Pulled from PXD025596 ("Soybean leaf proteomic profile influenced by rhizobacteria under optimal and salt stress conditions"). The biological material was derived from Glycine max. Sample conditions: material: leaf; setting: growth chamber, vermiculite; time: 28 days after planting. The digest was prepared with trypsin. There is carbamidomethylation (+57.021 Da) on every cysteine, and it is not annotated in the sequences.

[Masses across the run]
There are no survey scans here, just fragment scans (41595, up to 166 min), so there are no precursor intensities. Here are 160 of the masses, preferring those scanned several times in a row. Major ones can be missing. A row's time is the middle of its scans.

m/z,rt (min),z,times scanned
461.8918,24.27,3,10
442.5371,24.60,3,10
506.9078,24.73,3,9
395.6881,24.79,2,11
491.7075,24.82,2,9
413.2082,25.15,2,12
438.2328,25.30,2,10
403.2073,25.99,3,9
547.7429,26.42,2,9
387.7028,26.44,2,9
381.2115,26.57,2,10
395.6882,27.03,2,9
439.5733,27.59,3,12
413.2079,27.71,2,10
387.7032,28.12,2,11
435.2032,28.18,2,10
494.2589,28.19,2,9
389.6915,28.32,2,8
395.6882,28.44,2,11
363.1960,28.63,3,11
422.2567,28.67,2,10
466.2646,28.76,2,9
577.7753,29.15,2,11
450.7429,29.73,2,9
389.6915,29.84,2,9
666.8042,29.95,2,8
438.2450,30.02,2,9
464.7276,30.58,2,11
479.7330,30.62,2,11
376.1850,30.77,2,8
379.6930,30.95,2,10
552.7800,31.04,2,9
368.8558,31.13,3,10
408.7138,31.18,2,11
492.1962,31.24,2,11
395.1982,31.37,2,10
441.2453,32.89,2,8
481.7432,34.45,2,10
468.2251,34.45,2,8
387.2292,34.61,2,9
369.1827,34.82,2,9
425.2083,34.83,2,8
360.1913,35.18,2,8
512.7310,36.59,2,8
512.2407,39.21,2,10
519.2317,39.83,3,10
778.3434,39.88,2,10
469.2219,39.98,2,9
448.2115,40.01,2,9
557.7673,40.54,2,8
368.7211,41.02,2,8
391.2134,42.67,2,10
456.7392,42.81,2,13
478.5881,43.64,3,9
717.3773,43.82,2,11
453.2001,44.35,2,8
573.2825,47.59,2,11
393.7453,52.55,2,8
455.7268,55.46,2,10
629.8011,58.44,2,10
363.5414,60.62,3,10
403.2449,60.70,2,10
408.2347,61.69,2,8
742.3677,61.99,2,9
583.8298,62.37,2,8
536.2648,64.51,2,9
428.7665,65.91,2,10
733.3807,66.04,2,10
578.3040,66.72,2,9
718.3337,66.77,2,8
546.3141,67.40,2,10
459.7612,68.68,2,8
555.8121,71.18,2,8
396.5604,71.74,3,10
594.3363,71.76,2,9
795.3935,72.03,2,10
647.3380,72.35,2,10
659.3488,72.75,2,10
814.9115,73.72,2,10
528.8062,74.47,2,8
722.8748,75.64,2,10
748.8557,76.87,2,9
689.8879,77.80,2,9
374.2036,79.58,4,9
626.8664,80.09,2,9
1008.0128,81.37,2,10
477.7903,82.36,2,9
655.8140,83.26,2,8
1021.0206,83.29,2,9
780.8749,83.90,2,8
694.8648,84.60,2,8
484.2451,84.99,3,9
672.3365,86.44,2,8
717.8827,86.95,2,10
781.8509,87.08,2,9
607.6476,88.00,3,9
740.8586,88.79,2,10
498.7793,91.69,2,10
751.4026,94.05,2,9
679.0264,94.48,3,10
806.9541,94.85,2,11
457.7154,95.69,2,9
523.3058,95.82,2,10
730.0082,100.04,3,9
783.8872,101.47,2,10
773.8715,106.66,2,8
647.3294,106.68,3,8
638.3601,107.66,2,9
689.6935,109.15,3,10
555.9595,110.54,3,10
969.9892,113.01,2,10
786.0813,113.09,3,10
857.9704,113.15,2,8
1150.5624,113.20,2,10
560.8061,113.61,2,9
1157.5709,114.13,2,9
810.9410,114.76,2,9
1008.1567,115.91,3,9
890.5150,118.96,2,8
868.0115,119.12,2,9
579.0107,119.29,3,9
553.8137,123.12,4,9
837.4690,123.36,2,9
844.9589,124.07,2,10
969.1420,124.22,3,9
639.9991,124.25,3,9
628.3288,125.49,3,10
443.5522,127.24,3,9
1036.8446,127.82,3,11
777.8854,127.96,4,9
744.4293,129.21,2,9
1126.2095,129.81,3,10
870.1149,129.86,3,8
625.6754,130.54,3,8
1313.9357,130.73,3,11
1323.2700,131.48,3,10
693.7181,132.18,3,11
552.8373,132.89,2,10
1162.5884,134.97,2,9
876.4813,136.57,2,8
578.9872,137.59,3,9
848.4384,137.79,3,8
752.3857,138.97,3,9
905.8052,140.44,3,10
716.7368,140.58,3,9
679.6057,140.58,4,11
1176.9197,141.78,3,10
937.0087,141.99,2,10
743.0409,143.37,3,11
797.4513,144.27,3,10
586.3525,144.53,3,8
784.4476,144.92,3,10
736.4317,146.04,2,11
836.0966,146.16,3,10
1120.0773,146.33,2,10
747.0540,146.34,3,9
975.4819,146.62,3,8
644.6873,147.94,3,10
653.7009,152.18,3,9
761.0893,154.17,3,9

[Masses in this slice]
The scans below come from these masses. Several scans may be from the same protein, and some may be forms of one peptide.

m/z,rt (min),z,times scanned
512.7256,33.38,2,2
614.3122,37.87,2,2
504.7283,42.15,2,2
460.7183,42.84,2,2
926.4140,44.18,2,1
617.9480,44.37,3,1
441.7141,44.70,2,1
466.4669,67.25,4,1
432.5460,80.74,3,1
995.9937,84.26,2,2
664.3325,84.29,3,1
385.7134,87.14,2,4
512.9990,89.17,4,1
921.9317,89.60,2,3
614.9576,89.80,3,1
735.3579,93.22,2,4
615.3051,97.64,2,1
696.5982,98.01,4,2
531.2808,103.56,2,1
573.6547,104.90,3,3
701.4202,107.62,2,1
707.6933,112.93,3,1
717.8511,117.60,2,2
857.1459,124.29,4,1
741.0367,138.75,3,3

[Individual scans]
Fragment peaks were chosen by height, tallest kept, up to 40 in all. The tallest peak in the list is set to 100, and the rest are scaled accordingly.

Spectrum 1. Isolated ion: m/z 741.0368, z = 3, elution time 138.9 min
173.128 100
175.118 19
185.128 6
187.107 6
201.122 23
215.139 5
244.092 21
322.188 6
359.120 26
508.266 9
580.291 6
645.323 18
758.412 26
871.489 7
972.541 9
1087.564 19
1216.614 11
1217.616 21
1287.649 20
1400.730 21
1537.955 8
What it could be:
- SLYDQDVLAEDTILHWFR (99%)
Fragment assignments: 175.12 -> y1 +R, 322.19 -> y2 +F, 508.27 -> y3 +W, 645.32 -> y4 +H, 758.41 -> y5 +L, 871.49 -> y6 +I, 972.54 -> y7 +T, 1087.56 -> y8 +D, 1216.61 -> y9 +E, 1287.65 -> y10 +A, 1400.73 -> y11 +L, 201.12 -> b2 +SL, 173.13 -> a2, 185.13 -> int(LA), 215.14 -> int(TI), 244.09 -> int(DQ), 359.12 -> int(DQD)

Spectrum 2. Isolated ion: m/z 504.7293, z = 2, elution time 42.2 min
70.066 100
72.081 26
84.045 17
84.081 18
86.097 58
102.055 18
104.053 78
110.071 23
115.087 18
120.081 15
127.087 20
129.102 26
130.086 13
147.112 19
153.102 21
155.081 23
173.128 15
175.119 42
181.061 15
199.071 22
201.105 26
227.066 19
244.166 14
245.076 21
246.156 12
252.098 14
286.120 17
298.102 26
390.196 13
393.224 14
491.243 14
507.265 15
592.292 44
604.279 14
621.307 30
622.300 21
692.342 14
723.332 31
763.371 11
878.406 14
What it could be:
- MGPMTTNEK (90%)
Fragment assignments: 147.11 -> y1 +K, 390.20 -> y3 +NE, 491.24 -> y4 +T, 592.29 -> y5 +T, 723.33 -> y6 +M, 286.12 -> b3 +MGP, 129.10 -> y1-H2O, 130.09 -> y1-NH3, 70.07 -> imm. P, 84.05 -> imm. E-H2O, 84.08 -> imm. K-NH3, 102.06 -> imm. E, 104.05 -> imm. M
Probably co-isolated: EDAANNFAR/2 at m/z 504.23, with 175.12 -> y1, 245.08 -> b2, 246.16 -> y2, 393.22 -> y3, 507.27 -> y4, 621.31 -> y5, 692.34 -> y6, 878.41 -> y8

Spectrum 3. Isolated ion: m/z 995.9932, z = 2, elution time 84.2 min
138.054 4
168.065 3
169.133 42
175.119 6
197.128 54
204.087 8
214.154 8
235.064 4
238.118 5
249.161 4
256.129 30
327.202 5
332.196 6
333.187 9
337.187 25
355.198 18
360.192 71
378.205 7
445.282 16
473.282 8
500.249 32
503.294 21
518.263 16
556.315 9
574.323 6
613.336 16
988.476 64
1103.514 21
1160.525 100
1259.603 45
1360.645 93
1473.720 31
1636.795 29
What it could be:
- SAPVYITVGDGGNQEGLASR (99%)
Fragment assignments: 175.12 -> y1 +R, 333.19 -> y3 +AS, 503.29 -> y5 +GL, 988.48 -> y10, 1103.51 -> y11 +D, 1160.53 -> y12 +G, 1259.60 -> y13 +V, 1360.65 -> y14 +T, 1473.72 -> y15 +I, 1636.80 -> y16 +Y, 256.13 -> b3 +SAP, 355.20 -> b4 +V, 518.26 -> b5 +Y, 238.12 -> b3-H2O, 337.19 -> b4-H2O, 500.25 -> b5-H2O, 613.34 -> b6-H2O, 327.20 -> a4, 169.13 -> int(PV-CO), 197.13 -> int(PV), 360.19 -> int(PVY), 378.21 -> int(YIT), 574.32 -> int(PVYIT)

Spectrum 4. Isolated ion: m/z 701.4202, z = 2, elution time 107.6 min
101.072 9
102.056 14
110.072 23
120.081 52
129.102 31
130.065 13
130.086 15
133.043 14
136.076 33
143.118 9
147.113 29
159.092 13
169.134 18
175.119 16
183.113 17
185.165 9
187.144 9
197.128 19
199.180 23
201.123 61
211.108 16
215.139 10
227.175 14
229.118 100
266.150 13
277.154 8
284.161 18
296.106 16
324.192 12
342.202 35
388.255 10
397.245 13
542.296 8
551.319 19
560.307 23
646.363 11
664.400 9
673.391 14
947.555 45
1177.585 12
What it could be:
- EVILPSVIYIQK (99%)
Fragment assignments: 147.11 -> y1 +K, 388.26 -> y3 +IQ, 551.32 -> y4 +Y, 664.40 -> y5 +I, 947.56 -> y8 +PSV, 229.12 -> b2 +EV, 342.20 -> b3 +I, 129.10 -> y1-H2O, 130.09 -> y1-NH3, 211.11 -> b2-H2O, 324.19 -> b3-H2O, 102.06 -> a1, 201.12 -> a2, 199.18 -> int(IL-CO), 227.18 -> int(IL), 266.15 -> int(PSV-H2O), 277.15 -> int(IY), 284.16 -> int(PSV), 397.25 -> int(LPSV), 560.31 -> int(PSVIY), 673.39 -> int(PSVIYI), 101.07 -> imm. Q, 136.08 -> imm. Y

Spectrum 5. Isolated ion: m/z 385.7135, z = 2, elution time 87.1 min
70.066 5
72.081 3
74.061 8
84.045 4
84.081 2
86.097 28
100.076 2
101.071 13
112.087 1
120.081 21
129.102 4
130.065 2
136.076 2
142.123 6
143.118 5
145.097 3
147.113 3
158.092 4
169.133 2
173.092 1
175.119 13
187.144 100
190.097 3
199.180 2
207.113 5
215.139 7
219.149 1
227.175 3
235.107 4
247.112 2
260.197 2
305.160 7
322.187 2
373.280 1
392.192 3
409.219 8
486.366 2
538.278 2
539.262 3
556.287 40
What it could be: none found

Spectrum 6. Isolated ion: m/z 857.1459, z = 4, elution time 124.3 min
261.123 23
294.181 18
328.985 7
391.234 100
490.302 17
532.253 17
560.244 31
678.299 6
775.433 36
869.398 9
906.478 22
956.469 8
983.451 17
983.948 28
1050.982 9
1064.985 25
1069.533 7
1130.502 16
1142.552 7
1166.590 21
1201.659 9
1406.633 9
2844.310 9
What it could be:
- STAYHPWLWSAGNHEIDYMPYMGEVVPFK (90%)
Fragment assignments: 294.18 -> y2 +FK, 391.23 -> y3 +P, 490.30 -> y4 +V, 775.43 -> y7 +GEV, 906.48 -> y8 +M, 1069.53 -> y9 +Y, 1166.59 -> y10 +P, 560.24 -> b5, 956.47 -> b8 +PWL, 1142.55 -> b9 +W, 869.40 -> b15(2+), 983.45 -> b17(2+) +ID, 1064.99 -> b18(2+) +Y, 1130.50 -> b19(2+) +M, 532.25 -> a5, 261.12 -> int(PY), 983.95 -> b17(2+) isotope

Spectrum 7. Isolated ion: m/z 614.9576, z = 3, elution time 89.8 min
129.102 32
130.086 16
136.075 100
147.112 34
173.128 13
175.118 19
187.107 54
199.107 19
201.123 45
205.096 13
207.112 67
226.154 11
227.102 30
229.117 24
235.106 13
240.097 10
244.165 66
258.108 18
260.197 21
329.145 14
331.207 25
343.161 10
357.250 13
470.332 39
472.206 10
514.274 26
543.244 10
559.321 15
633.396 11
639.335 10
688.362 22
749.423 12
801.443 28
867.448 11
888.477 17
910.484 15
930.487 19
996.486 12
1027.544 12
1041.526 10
What it could be:
- DVQEACVYEQYTLPK (50%)
- DVQEACVYEQYTIPK (50%)
Fragment assignments for the first candidate: 147.11 -> y1 +K, 244.17 -> y2 +P, 357.25 -> y3 +L, 749.42 -> y6 +QYT, 1041.53 -> y8 +YE, 343.16 -> b3 +DVQ, 472.21 -> b4 +E, 543.24 -> b5 +A, 129.10 -> y1-H2O, 130.09 -> y1-NH3, 226.15 -> y2-H2O, 187.11 -> a2, 329.15 -> int(QEA), 136.08 -> imm. Y

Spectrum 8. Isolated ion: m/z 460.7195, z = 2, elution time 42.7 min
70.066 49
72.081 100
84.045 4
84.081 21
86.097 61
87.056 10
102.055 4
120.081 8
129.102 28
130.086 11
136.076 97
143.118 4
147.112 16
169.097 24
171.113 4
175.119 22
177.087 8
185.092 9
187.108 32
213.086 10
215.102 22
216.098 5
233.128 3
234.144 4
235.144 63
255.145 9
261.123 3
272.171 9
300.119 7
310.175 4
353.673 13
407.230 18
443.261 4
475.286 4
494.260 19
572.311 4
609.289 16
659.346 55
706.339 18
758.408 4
What it could be:
- VDPDSPYK (99%)
Fragment assignments: 147.11 -> y1 +K, 310.18 -> y2 +Y, 407.23 -> y3 +P, 494.26 -> y4 +S, 609.29 -> y5 +D, 706.34 -> y6 +P, 353.67 -> y6(2+), 215.10 -> b2 +VD, 129.10 -> y1-H2O, 130.09 -> y1-NH3, 187.11 -> a2, 185.09 -> int(SP), 213.09 -> int(DP), 233.13 -> int(PY-CO), 261.12 -> int(PY), 300.12 -> int(PDS), 70.07 -> imm. P, 72.08 -> imm. V, 84.08 -> imm. K-NH3, 136.08 -> imm. Y

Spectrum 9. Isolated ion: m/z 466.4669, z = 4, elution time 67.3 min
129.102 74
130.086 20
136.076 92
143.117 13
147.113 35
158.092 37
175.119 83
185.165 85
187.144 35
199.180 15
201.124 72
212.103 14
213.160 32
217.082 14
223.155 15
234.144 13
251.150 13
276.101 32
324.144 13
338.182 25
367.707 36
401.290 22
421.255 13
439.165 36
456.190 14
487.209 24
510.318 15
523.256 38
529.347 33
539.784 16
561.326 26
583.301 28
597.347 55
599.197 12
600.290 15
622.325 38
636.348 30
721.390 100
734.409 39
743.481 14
What it could be:
- M(ox)QYCVSCAIHSHVVR (99%)
Fragment assignments: 175.12 -> y1 +R, 510.32 -> y4 +HVV, 597.35 -> y5 +S, 734.41 -> y6 +H, 367.71 -> y6(2+), 539.78 -> y9(2+) +CAI, 583.30 -> y10(2+) +S, 276.10 -> b2 +M(ox)Q, 439.17 -> b3 +Y, 599.20 -> b4 +C, 158.09 -> y1-NH3, 212.10 -> b2-CH4SO, 338.18 -> int(IHS), 136.08 -> imm. Y

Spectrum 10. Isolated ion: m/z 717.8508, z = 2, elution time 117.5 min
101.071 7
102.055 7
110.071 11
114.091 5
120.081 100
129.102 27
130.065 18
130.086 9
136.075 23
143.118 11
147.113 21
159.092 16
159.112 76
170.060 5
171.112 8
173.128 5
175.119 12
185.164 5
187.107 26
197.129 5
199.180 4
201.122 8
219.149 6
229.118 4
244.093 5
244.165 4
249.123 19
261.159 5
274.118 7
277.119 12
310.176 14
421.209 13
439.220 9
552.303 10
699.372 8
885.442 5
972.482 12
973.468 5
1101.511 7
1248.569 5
What it could be:
- SVFESWFIEYK (99%)
Fragment assignments: 147.11 -> y1 +K, 310.18 -> y2 +Y, 439.22 -> y3 +E, 552.30 -> y4 +I, 699.37 -> y5 +F, 885.44 -> y6 +W, 972.48 -> y7 +S, 1101.51 -> y8 +E, 187.11 -> b2 +SV, 129.10 -> y1-H2O, 130.09 -> y1-NH3, 421.21 -> y3-H2O, 159.11 -> a2, 249.12 -> int(FE-CO), 261.16 -> int(FI), 274.12 -> int(SW), 277.12 -> int(FE), 102.06 -> imm. E, 120.08 -> imm. F, 136.08 -> imm. Y, 159.09 -> imm. W

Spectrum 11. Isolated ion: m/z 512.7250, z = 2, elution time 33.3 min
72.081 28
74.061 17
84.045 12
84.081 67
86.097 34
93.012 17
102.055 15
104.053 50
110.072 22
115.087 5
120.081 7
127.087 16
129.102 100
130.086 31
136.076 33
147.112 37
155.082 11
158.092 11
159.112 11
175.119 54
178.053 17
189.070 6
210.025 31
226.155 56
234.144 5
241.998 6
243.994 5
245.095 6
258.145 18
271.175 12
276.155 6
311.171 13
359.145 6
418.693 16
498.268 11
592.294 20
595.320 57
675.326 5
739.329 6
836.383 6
Relative to scan 2, the neutral mass is about 15.99 Da heavier. Shared peaks include that scan's y1 and y5. Moved by the same mass: that scan's y6 to 739.33.
What it could be:
- MGPM(ox)TTNEK (99%)
Fragment assignments: 147.11 -> y1 +K, 276.16 -> y2 +E, 592.29 -> y5 +TTN, 739.33 -> y6 +M(ox), 836.38 -> y7 +P, 418.69 -> y7(2+), 189.07 -> b2 +MG, 129.10 -> y1-H2O, 130.09 -> y1-NH3, 258.15 -> y2-H2O, 675.33 -> y6-CH4SO, 74.06 -> imm. T, 84.05 -> imm. E-H2O, 84.08 -> imm. K-NH3, 102.06 -> imm. E, 104.05 -> imm. M

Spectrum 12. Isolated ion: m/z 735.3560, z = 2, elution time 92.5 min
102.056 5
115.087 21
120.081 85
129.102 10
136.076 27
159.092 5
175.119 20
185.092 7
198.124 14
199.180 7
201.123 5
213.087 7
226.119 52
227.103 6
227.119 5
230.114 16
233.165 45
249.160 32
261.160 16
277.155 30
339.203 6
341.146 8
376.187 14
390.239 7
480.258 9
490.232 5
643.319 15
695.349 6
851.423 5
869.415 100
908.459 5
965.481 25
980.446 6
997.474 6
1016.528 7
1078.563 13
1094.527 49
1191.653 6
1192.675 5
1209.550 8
What it could be:
- FLDPQPEYSAFR (99%)
Fragment assignments: 175.12 -> y1 +R, 480.26 -> y4 +SAF, 643.32 -> y5 +Y, 869.42 -> y7 +PE, 997.47 -> y8 +Q, 1094.53 -> y9 +P, 1209.55 -> y10 +D, 261.16 -> b2 +FL, 376.19 -> b3 +D, 980.45 -> y8-NH3, 490.23 -> y8-H2O(2+), 233.17 -> a2, 185.09 -> int(DP-CO), 198.12 -> int(PQ-CO), 213.09 -> int(DP), 226.12 -> int(PQ), 227.10 -> int(PE), 341.15 -> int(DPQ), 102.06 -> imm. E, 120.08 -> imm. F, 136.08 -> imm. Y
Probably co-isolated: YIILGGGVSAGYAAR/2 at m/z 734.40, with 277.16 -> b2, 390.24 -> b3, 695.35 -> y7, 908.46 -> y10, 965.48 -> y11, 1078.56 -> y12, 1191.65 -> y13

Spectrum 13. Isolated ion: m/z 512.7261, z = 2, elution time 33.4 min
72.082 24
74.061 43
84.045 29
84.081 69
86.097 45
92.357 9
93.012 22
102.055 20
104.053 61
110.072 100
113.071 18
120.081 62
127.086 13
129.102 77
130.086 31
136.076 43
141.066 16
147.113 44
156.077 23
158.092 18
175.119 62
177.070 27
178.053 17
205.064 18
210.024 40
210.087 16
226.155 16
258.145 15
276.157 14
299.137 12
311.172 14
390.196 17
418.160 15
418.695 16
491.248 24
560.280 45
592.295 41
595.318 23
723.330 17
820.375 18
The same precursor as scan 11 and at about the same time. A modification may sit on another residue here, which would move the fragments between the two sites. Recurring here: scan 11's y1, y2 and y5.
What it could be:
- M(ox)GPMTTNEK (98%)
Fragment assignments: 147.11 -> y1 +K, 276.16 -> y2 +E, 390.20 -> y3 +N, 491.25 -> y4 +T, 592.30 -> y5 +T, 723.33 -> y6 +M, 820.38 -> y7 +P, 205.06 -> b2 +M(ox)G, 129.10 -> y1-H2O, 130.09 -> y1-NH3, 258.15 -> y2-H2O, 141.07 -> b2-CH4SO, 177.07 -> a2, 74.06 -> imm. T, 84.05 -> imm. E-H2O, 84.08 -> imm. K-NH3, 102.06 -> imm. E, 104.05 -> imm. M

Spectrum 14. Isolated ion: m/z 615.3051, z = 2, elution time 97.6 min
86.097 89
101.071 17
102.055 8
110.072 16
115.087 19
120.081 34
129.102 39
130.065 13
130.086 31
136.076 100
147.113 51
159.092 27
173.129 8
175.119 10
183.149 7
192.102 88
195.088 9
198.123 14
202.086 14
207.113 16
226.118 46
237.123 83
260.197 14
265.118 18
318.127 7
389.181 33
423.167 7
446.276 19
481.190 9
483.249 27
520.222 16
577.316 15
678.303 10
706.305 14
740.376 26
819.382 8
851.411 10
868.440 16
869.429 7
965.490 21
What it could be:
- YTPQYMWLK (99%)
Fragment assignments: 147.11 -> y1 +K, 260.20 -> y2 +L, 446.28 -> y3 +W, 577.32 -> y4 +M, 740.38 -> y5 +Y, 868.44 -> y6 +Q, 965.49 -> y7 +P, 483.25 -> y7(2+), 265.12 -> b2 +YT, 129.10 -> y1-H2O, 130.09 -> y1-NH3, 851.41 -> y6-NH3, 237.12 -> a2, 198.12 -> int(PQ-CO), 226.12 -> int(PQ), 318.13 -> int(MW), 389.18 -> int(PQY), 423.17 -> int(QYM), 481.19 -> int(YMW), 520.22 -> int(PQYM), 706.31 -> int(PQYMW), 819.38 -> int(PQYMWL), 86.10 -> imm. L/I, 101.07 -> imm. Q, 136.08 -> imm. Y, 159.09 -> imm. W

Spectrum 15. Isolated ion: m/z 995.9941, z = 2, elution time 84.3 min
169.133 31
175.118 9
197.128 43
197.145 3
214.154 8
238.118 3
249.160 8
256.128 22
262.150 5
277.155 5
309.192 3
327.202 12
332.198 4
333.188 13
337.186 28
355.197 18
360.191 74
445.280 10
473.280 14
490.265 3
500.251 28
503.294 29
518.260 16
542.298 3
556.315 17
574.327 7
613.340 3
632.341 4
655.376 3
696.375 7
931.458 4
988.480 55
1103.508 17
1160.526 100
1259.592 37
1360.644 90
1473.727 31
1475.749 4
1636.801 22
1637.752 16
Same precursor as scan 3 and at about the same time. The peaks in common include scan 3's y5, y10, y11, y12, y13, y14, y15 and y16.
What it could be:
- SAPVYITVGDGGNQEGLASR (99%)
Fragment assignments: 175.12 -> y1 +R, 262.15 -> y2 +S, 333.19 -> y3 +A, 503.29 -> y5 +GL, 632.34 -> y6 +E, 931.46 -> y9 +GNQ, 988.48 -> y10 +G, 1103.51 -> y11 +D, 1160.53 -> y12 +G, 1259.59 -> y13 +V, 1360.64 -> y14 +T, 1473.73 -> y15 +I, 1636.80 -> y16 +Y, 256.13 -> b3 +SAP, 355.20 -> b4 +V, 518.26 -> b5 +Y, 238.12 -> b3-H2O, 337.19 -> b4-H2O, 500.25 -> b5-H2O, 327.20 -> a4, 490.27 -> a5, 169.13 -> int(PV-CO), 197.13 -> int(PV), 249.16 -> int(YI-CO), 277.16 -> int(YI), 360.19 -> int(PVY), 574.33 -> int(PVYIT)

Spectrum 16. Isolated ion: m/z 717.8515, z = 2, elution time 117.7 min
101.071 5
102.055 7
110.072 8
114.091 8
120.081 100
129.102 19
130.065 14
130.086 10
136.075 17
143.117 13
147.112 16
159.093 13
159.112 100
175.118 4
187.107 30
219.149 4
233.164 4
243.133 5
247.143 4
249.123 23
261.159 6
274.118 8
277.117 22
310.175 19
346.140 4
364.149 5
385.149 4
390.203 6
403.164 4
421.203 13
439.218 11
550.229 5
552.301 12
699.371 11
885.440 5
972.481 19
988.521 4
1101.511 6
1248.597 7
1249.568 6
The same precursor as scan 10 and at about the same time. Shared peaks include that scan's b2, y1, y2, y3, y4, y5, y6 and y7.
What it could be:
- SVFESWFIEYK (99%)
Fragment assignments: 147.11 -> y1 +K, 310.18 -> y2 +Y, 439.22 -> y3 +E, 552.30 -> y4 +I, 699.37 -> y5 +F, 885.44 -> y6 +W, 972.48 -> y7 +S, 1248.60 -> y9 +FE, 187.11 -> b2 +SV, 129.10 -> y1-H2O, 130.09 -> y1-NH3, 421.20 -> y3-H2O, 159.11 -> a2, 219.15 -> int(VF-CO), 233.16 -> int(FI-CO), 243.13 -> int(IE), 247.14 -> int(VF), 249.12 -> int(FE-CO), 261.16 -> int(FI), 274.12 -> int(SW), 277.12 -> int(FE), 346.14 -> int(FES-H2O), 364.15 -> int(FES), 390.20 -> int(FIE), 550.23 -> int(FESW), 102.06 -> imm. E, 120.08 -> imm. F, 136.08 -> imm. Y, 159.09 -> imm. W

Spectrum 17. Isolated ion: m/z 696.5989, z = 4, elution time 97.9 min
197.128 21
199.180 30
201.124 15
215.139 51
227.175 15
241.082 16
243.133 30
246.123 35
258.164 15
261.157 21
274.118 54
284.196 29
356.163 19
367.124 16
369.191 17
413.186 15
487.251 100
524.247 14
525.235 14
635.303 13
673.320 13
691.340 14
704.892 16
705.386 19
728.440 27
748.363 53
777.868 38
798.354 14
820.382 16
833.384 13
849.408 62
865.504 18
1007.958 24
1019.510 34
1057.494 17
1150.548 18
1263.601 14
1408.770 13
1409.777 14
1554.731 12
What it could be:
- AVIISWVTTEEPGHSHIQYGTSENK (90%)
Fragment assignments: 261.16 -> y2 +NK, 635.30 -> y6, 798.35 -> y7 +Y, 1263.60 -> y11, 1554.73 -> y14 +PGH, 777.87 -> y14(2+), 1007.96 -> y18(2+), 1057.49 -> y19(2+) +V, 1150.55 -> y20(2+) +W, 284.20 -> b3 +AVI, 833.38 -> y15-H2O(2+)
Probably co-isolated: ELMGLTGGFPGGEK/2 at m/z 696.85, with 243.13 -> b2, 487.25 -> y5, 691.34 -> y7, 748.36 -> y8, 849.41 -> y9, 1019.51 -> y11

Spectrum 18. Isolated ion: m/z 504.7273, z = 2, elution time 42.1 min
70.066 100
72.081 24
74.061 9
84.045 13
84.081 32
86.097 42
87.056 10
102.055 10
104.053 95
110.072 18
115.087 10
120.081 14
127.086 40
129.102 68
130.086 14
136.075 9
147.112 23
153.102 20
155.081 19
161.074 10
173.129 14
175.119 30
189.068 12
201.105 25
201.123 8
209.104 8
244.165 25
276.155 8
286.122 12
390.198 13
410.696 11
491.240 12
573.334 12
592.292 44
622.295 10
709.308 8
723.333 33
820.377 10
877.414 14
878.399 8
Same precursor as scan 2 and at about the same time. Shared peaks include scan 2's b3, y1, y3, y4, y5 and y6.
What it could be:
- MGPMTTNEK (99%)
Fragment assignments: 147.11 -> y1 +K, 276.16 -> y2 +E, 390.20 -> y3 +N, 491.24 -> y4 +T, 592.29 -> y5 +T, 723.33 -> y6 +M, 410.70 -> y7(2+) +P, 877.41 -> y8 +G, 189.07 -> b2 +MG, 286.12 -> b3 +P, 129.10 -> y1-H2O, 130.09 -> y1-NH3, 161.07 -> a2, 127.09 -> int(GP-CO), 155.08 -> int(GP), 70.07 -> imm. P, 74.06 -> imm. T, 84.05 -> imm. E-H2O, 84.08 -> imm. K-NH3, 87.06 -> imm. N, 102.06 -> imm. E, 104.05 -> imm. M

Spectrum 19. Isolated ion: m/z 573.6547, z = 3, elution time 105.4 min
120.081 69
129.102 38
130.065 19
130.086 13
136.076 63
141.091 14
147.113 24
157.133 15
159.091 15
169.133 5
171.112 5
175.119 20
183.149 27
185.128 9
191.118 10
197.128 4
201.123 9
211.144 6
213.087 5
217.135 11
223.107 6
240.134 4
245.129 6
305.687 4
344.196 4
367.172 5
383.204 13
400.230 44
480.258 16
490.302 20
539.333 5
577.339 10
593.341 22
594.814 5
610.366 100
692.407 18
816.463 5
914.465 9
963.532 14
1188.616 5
What it could be:
- ASAHIIVLSSYSPFVK (99%)
Fragment assignments: 147.11 -> y1 +K, 197.13 -> y3(2+) +FV, 490.30 -> y4 +P, 577.34 -> y5 +S, 914.47 -> y8 +SSY, 367.17 -> b4, 480.26 -> b5 +I, 593.34 -> b6 +I, 692.41 -> b7 +V, 129.10 -> y1-H2O, 130.09 -> y1-NH3, 344.20 -> int(PFV), 120.08 -> imm. F, 136.08 -> imm. Y

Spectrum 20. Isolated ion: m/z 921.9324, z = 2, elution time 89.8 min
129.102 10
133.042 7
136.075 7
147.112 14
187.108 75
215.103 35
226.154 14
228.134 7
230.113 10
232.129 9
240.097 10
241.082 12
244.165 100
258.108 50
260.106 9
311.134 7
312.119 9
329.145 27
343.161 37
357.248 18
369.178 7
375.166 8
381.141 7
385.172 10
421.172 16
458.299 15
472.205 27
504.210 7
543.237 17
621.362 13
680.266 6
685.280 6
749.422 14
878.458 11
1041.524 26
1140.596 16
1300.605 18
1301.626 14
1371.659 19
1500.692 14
What it could be:
- DVQEACVYEQYTLPK (50%)
- DVQEACVYEQYTIPK (50%)
Fragment assignments for the first candidate: 147.11 -> y1 +K, 244.17 -> y2 +P, 357.25 -> y3 +L, 458.30 -> y4 +T, 621.36 -> y5 +Y, 749.42 -> y6 +Q, 878.46 -> y7 +E, 1041.52 -> y8 +Y, 1140.60 -> y9 +V, 1300.61 -> y10 +C, 1371.66 -> y11 +A, 1500.69 -> y12 +E, 215.10 -> b2 +DV, 343.16 -> b3 +Q, 472.21 -> b4 +E, 543.24 -> b5 +A, 129.10 -> y1-H2O, 226.15 -> y2-H2O, 187.11 -> a2, 228.13 -> int(VQ), 230.11 -> int(QE-CO), 240.10 -> int(QE-H2O), 258.11 -> int(QE), 260.11 -> int(CV), 311.13 -> int(QEA-H2O), 329.15 -> int(QEA), 421.17 -> int(YEQ), 133.04 -> imm. C(cam), 136.08 -> imm. Y

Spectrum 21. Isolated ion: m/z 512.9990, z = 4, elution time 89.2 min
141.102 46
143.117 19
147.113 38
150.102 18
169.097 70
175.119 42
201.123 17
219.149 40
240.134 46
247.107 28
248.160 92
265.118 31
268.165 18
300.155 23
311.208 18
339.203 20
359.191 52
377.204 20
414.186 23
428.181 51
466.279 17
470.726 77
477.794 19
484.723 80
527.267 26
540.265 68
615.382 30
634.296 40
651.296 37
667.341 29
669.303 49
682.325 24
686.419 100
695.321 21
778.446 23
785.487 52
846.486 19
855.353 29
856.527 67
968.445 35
What it could be:
- SGYIHHCLIEGLEYETK (99%)
Fragment assignments: 147.11 -> y1 +K, 248.16 -> y2 +T, 377.20 -> y3 +E, 540.27 -> y4 +Y, 669.30 -> y5 +E, 695.32 -> b6, 855.35 -> b7 +C, 428.18 -> b7(2+), 968.45 -> b8 +L, 484.72 -> b8(2+), 634.30 -> b11(2+) +IEG, 359.19 -> y3-H2O, 651.30 -> y5-H2O, 300.16 -> int(IEG)
Probably co-isolated: APAVAIDVLR/2 at m/z 512.81, with 169.10 -> b2, 175.12 -> y1, 240.13 -> b3, 339.20 -> b4, 615.38 -> y5, 686.42 -> y6, 785.49 -> y7, 856.53 -> y8

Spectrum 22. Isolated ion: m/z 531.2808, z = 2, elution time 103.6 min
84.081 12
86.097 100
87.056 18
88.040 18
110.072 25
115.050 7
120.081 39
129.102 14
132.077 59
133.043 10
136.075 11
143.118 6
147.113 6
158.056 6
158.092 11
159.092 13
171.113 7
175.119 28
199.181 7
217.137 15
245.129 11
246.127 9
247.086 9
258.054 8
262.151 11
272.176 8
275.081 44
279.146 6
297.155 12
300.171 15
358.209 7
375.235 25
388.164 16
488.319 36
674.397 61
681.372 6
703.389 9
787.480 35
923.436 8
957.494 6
What it could be:
- NCLWILSR (99%)
Fragment assignments: 175.12 -> y1 +R, 262.15 -> y2 +S, 375.24 -> y3 +L, 488.32 -> y4 +I, 674.40 -> y5 +W, 787.48 -> y6 +L, 275.08 -> b2 +NC, 388.16 -> b3 +L, 158.09 -> y1-NH3, 358.21 -> y3-NH3, 258.05 -> b2-NH3, 87.06 -> a1, 247.09 -> a2, 272.18 -> int(LW-CO), 300.17 -> int(LW), 86.10 -> imm. L/I, 133.04 -> imm. C(cam), 159.09 -> imm. W

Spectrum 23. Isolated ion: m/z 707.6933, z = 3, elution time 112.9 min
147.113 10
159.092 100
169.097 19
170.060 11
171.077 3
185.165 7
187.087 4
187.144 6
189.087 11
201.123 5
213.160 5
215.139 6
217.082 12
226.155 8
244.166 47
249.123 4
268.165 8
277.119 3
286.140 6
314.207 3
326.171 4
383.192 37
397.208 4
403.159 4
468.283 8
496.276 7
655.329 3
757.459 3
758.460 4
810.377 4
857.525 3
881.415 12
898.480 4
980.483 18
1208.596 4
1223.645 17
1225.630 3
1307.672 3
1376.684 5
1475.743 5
What it could be:
- SEWPAVDIPLDHEAFAVPK (90%)
Fragment assignments: 147.11 -> y1 +K, 244.17 -> y2 +P, 898.48 -> y8, 1223.65 -> y11 +PLD, 217.08 -> b2 +SE, 403.16 -> b3 +W, 226.16 -> y2-H2O, 189.09 -> a2, 169.10 -> int(PA), 268.17 -> int(PAV), 286.14 -> int(AVD), 326.17 -> int(DIP), 383.19 -> int(PAVD), 496.28 -> int(PAVDI), 159.09 -> imm. W

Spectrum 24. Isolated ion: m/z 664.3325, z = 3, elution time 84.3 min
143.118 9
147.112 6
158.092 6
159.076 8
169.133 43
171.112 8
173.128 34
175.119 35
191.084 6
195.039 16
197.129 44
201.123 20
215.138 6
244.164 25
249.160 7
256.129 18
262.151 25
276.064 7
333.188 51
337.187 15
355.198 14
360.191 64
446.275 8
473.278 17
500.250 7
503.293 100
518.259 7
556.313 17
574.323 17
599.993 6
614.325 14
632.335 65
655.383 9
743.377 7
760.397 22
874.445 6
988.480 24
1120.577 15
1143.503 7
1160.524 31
Same neutral mass as scan 15, at another charge and at about the same time. The peaks in common include scan 15's b5, y1, y2, y3, y5, y6, y10 and y12.
What it could be:
- SAPVYITVGDGGNQEGLASR (99%)
Fragment assignments: 175.12 -> y1 +R, 262.15 -> y2 +S, 333.19 -> y3 +A, 446.28 -> y4 +L, 503.29 -> y5 +G, 632.34 -> y6 +E, 760.40 -> y7 +Q, 874.45 -> y8 +N, 988.48 -> y10 +GG, 1160.52 -> y12 +GD, 159.08 -> b2 +SA, 256.13 -> b3 +P, 355.20 -> b4 +V, 518.26 -> b5 +Y, 158.09 -> y1-NH3, 614.33 -> y6-H2O, 1143.50 -> y12-NH3, 337.19 -> b4-H2O, 500.25 -> b5-H2O, 143.12 -> int(GL-CO), 169.13 -> int(PV-CO), 171.11 -> int(GL), 173.13 -> int(TV-CO), 197.13 -> int(PV), 201.12 -> int(TV), 215.14 -> int(IT), 360.19 -> int(PVY), 473.28 -> int(PVYI), 574.32 -> int(PVYIT)

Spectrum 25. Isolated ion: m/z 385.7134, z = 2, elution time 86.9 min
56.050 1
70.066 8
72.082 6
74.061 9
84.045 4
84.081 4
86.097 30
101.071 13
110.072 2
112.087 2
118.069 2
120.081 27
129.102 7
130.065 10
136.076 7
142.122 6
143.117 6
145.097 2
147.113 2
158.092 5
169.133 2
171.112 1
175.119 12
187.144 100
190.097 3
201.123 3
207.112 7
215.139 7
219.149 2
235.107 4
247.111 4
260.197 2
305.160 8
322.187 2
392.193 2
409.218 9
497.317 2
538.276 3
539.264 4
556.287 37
What it could be: none found

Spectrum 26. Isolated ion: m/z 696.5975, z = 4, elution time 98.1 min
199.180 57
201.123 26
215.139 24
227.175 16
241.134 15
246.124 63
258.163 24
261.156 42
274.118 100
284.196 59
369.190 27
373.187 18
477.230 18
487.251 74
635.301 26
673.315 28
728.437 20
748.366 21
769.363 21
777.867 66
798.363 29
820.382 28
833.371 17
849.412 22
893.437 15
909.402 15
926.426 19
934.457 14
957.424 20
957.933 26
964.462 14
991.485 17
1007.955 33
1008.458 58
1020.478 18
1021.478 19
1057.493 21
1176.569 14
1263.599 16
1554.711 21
Same precursor as scan 17 and at about the same time. Shared peaks include that scan's y2, y6, y7, y11, y14, y14(2+), y18(2+) and y19(2+).
What it could be:
- AVIISWVTTEEPGHSHIQYGTSENK (99%)
Fragment assignments: 261.16 -> y2 +NK, 477.23 -> y4 +SE, 635.30 -> y6 +GT, 798.36 -> y7 +Y, 926.43 -> y8 +Q, 1176.57 -> y10 +HI, 1263.60 -> y11 +S, 1554.71 -> y14 +PGH, 777.87 -> y14(2+), 957.42 -> y17(2+) +TEE, 1007.96 -> y18(2+) +T, 1057.49 -> y19(2+) +V, 284.20 -> b3 +AVI, 909.40 -> y8-NH3, 769.36 -> y14-NH3(2+), 373.19 -> int(SWV), 957.93 -> y17(2+) isotope, 1008.46 -> y18(2+) isotope

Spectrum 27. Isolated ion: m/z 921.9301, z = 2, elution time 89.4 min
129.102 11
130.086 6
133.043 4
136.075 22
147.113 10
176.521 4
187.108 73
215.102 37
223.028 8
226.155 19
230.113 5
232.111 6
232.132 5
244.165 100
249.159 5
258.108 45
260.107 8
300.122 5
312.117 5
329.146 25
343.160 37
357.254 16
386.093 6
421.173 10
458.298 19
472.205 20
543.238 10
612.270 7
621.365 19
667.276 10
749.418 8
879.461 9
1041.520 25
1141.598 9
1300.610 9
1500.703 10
What it could be:
- DVQEACVYEQYTLPK (50%)
- DVQEACVYEQYTIPK (50%)
Fragment assignments for the first candidate: 147.11 -> y1 +K, 244.17 -> y2 +P, 357.25 -> y3 +L, 458.30 -> y4 +T, 621.37 -> y5 +Y, 749.42 -> y6 +Q, 1041.52 -> y8 +YE, 1300.61 -> y10 +CV, 1500.70 -> y12 +EA, 215.10 -> b2 +DV, 343.16 -> b3 +Q, 472.21 -> b4 +E, 543.24 -> b5 +A, 129.10 -> y1-H2O, 130.09 -> y1-NH3, 226.16 -> y2-H2O, 187.11 -> a2, 230.11 -> int(QE-CO), 232.11 -> int(CV-CO), 258.11 -> int(QE), 260.11 -> int(CV), 329.15 -> int(QEA), 421.17 -> int(YEQ), 133.04 -> imm. C(cam), 136.08 -> imm. Y

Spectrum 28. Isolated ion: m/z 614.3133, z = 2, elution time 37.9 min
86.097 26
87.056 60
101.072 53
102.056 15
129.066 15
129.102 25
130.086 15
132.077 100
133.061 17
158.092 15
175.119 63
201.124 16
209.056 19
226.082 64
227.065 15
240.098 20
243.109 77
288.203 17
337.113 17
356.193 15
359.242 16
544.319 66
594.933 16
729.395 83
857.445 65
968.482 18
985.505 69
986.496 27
What it could be:
- NQQQNANAALR (99%)
Fragment assignments: 175.12 -> y1 +R, 288.20 -> y2 +L, 359.24 -> y3 +A, 544.32 -> y5 +NA, 729.40 -> y7 +NA, 857.45 -> y8 +Q, 985.51 -> y9 +Q, 243.11 -> b2 +NQ, 158.09 -> y1-NH3, 968.48 -> y9-NH3, 226.08 -> b2-NH3, 87.06 -> a1, 86.10 -> imm. L/I, 101.07 -> imm. Q

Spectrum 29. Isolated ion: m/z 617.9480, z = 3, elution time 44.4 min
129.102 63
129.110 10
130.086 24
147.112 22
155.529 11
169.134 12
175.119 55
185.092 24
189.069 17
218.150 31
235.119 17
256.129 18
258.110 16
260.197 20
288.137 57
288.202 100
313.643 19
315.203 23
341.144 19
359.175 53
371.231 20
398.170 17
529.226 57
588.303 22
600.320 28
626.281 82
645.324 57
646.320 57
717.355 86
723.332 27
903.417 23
What it could be:
- TPQSDPPPEEEGPQDTK (90%)
Fragment assignments: 147.11 -> y1 +K, 588.30 -> y5, 645.32 -> y6 +G, 903.42 -> y8 +EE, 529.23 -> b5, 626.28 -> b6 +P, 723.33 -> b7 +P, 129.10 -> y1-H2O, 130.09 -> y1-NH3, 341.14 -> int(PQD), 398.17 -> int(GPQD)

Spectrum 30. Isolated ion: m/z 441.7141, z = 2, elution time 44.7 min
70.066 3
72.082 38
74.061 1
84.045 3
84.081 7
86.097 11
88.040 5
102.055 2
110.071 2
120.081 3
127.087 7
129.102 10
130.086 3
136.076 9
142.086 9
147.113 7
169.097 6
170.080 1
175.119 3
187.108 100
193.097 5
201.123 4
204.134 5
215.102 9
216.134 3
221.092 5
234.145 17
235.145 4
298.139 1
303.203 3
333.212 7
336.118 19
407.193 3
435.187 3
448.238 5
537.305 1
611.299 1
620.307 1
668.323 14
What it could be:
- DVGYDVSK (99%)
Fragment assignments: 147.11 -> y1 +K, 234.15 -> y2 +S, 333.21 -> y3 +V, 448.24 -> y4 +D, 611.30 -> y5 +Y, 668.32 -> y6 +G, 215.10 -> b2 +DV, 435.19 -> b4 +GY, 129.10 -> y1-H2O, 130.09 -> y1-NH3, 216.13 -> y2-H2O, 88.04 -> a1, 187.11 -> a2, 407.19 -> a4, 193.10 -> int(GY-CO), 221.09 -> int(GY), 336.12 -> int(GYD), 72.08 -> imm. V, 84.08 -> imm. K-NH3, 136.08 -> imm. Y

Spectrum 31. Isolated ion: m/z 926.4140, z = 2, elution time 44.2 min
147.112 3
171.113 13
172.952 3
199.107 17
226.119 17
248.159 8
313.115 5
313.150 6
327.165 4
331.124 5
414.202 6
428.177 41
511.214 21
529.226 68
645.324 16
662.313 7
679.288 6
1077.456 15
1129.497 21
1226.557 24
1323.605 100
The same neutral mass as scan 29, in a different charge state and at about the same time. Shared peaks include scan 29's b5, y1 and y6.
What it could be:
- TPQSDPPPEEEGPQDTK (99%)
Fragment assignments: 147.11 -> y1 +K, 248.16 -> y2 +T, 645.32 -> y6, 1129.50 -> y10, 1226.56 -> y11 +P, 1323.61 -> y12 +P, 662.31 -> y12(2+), 199.11 -> b2 +TP, 327.17 -> b3 +Q, 414.20 -> b4 +S, 529.23 -> b5 +D, 511.21 -> b5-H2O, 171.11 -> a2, 226.12 -> int(PQ), 313.12 -> int(QSD-H2O), 313.15 -> int(PQS), 331.12 -> int(QSD), 428.18 -> int(PQSD)

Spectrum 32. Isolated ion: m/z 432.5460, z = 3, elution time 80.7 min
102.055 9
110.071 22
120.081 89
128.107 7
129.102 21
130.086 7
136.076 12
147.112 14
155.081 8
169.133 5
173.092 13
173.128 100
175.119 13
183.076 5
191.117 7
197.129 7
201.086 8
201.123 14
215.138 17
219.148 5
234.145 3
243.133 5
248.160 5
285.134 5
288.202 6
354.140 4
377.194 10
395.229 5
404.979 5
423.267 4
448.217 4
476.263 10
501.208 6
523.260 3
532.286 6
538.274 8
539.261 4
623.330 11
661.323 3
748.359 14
What it could be:
- SIEAFSEHFTK (99%)
Fragment assignments: 147.11 -> y1 +K, 248.16 -> y2 +T, 395.23 -> y3 +F, 532.29 -> y4 +H, 661.32 -> y5 +E, 748.36 -> y6 +S, 448.22 -> y7(2+) +F, 201.12 -> b2 +SI, 129.10 -> y1-H2O, 130.09 -> y1-NH3, 173.13 -> a2, 173.09 -> int(EA-CO), 183.08 -> int(EA-H2O), 201.09 -> int(EA), 215.14 -> int(IE-CO), 243.13 -> int(IE), 285.13 -> int(HF), 354.14 -> int(SEH), 501.21 -> int(FSEH), 102.06 -> imm. E, 110.07 -> imm. H, 120.08 -> imm. F

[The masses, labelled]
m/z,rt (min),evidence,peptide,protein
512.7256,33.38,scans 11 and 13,MGPM(ox)TTNEK,Uncharacterized protein (I1LJW4)
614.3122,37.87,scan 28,NQQQNANAALR,W2 domain-containing protein (C6TGK9)
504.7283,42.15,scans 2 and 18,MGPMTTNEK,Uncharacterized protein (I1LJW4)
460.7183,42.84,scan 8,VDPDSPYK,Pap3
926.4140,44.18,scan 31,TPQSDPPPEEEGPQDTK,TIL'
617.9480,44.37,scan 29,TPQSDPPPEEEGPQDTK,TIL'
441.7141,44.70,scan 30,DVGYDVSK,TIL'
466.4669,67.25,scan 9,M(ox)QYCVSCAIHSHVVR,40S ribosomal protein S26 (C6SWA5)
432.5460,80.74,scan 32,SIEAFSEHFTK,W2 domain-containing protein (C6TGK9)
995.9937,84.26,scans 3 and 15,SAPVYITVGDGGNQEGLASR,Pap3
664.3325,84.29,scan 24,SAPVYITVGDGGNQEGLASR,Pap3
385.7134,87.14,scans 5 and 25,unknown,-
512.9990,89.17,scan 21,SGYIHHCLIEGLEYETK,Pap3
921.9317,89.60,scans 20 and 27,DVQEACVYEQYTLPK (I or L uncertain),40S ribosomal protein S26 (C6SWA5)
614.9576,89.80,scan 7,DVQEACVYEQYTLPK (I or L uncertain),40S ribosomal protein S26 (C6SWA5)
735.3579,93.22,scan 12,FLDPQPEYSAFR,Pap3
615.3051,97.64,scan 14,YTPQYMWLK,Pap3
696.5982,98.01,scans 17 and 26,AVIISWVTTEEPGHSHIQYGTSENK,Pap3
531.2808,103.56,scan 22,NCLWILSR,TIL'
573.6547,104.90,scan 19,ASAHIIVLSSYSPFVK,Pap3
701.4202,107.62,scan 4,EVILPSVIYIQK,W2 domain-containing protein (C6TGK9)
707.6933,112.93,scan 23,SEWPAVDIPLDHEAFAVPK,Pap3
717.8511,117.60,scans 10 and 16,SVFESWFIEYK,Pap3
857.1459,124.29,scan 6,STAYHPWLWSAGNHEIDYMPYMGEVVPFK,Pap3
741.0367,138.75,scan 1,SLYDQDVLAEDTILHWFR,W2 domain-containing protein (C6TGK9)

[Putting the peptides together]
- Scans 1, 4, 28 and 32: 4 peptides of W2 domain-containing protein (LOC100789838, C6TGK9). These scans cover residues 101-112, 224-234, 309-319 and 365-382 of its 411 residues.
- Scans 3, 6, 8, 10, 12, 14, 15, 16, 17, 19, 21, 23, 24 and 26: 10 peptides of Purple acid phosphatase (Pap3, Q6YGT9). These scans cover residues 69-87, 106-130, 149-165, 187-194, 253-281, 307-331, 369-379 and 416-447 of its 512 residues.
- Scans 7, 9, 20 and 27: 2 peptides of 40S ribosomal protein S26 (LOC100305706, C6SWA5). These scans cover residues 52-66 and 71-85 of its 130 residues.
- Scans 22, 29, 30 and 31: 3 peptides of Temperature-induced lipocalin (TIL', Q38JE0). These scans cover residues 121-128, 146-153 and 157-173 of its 184 residues.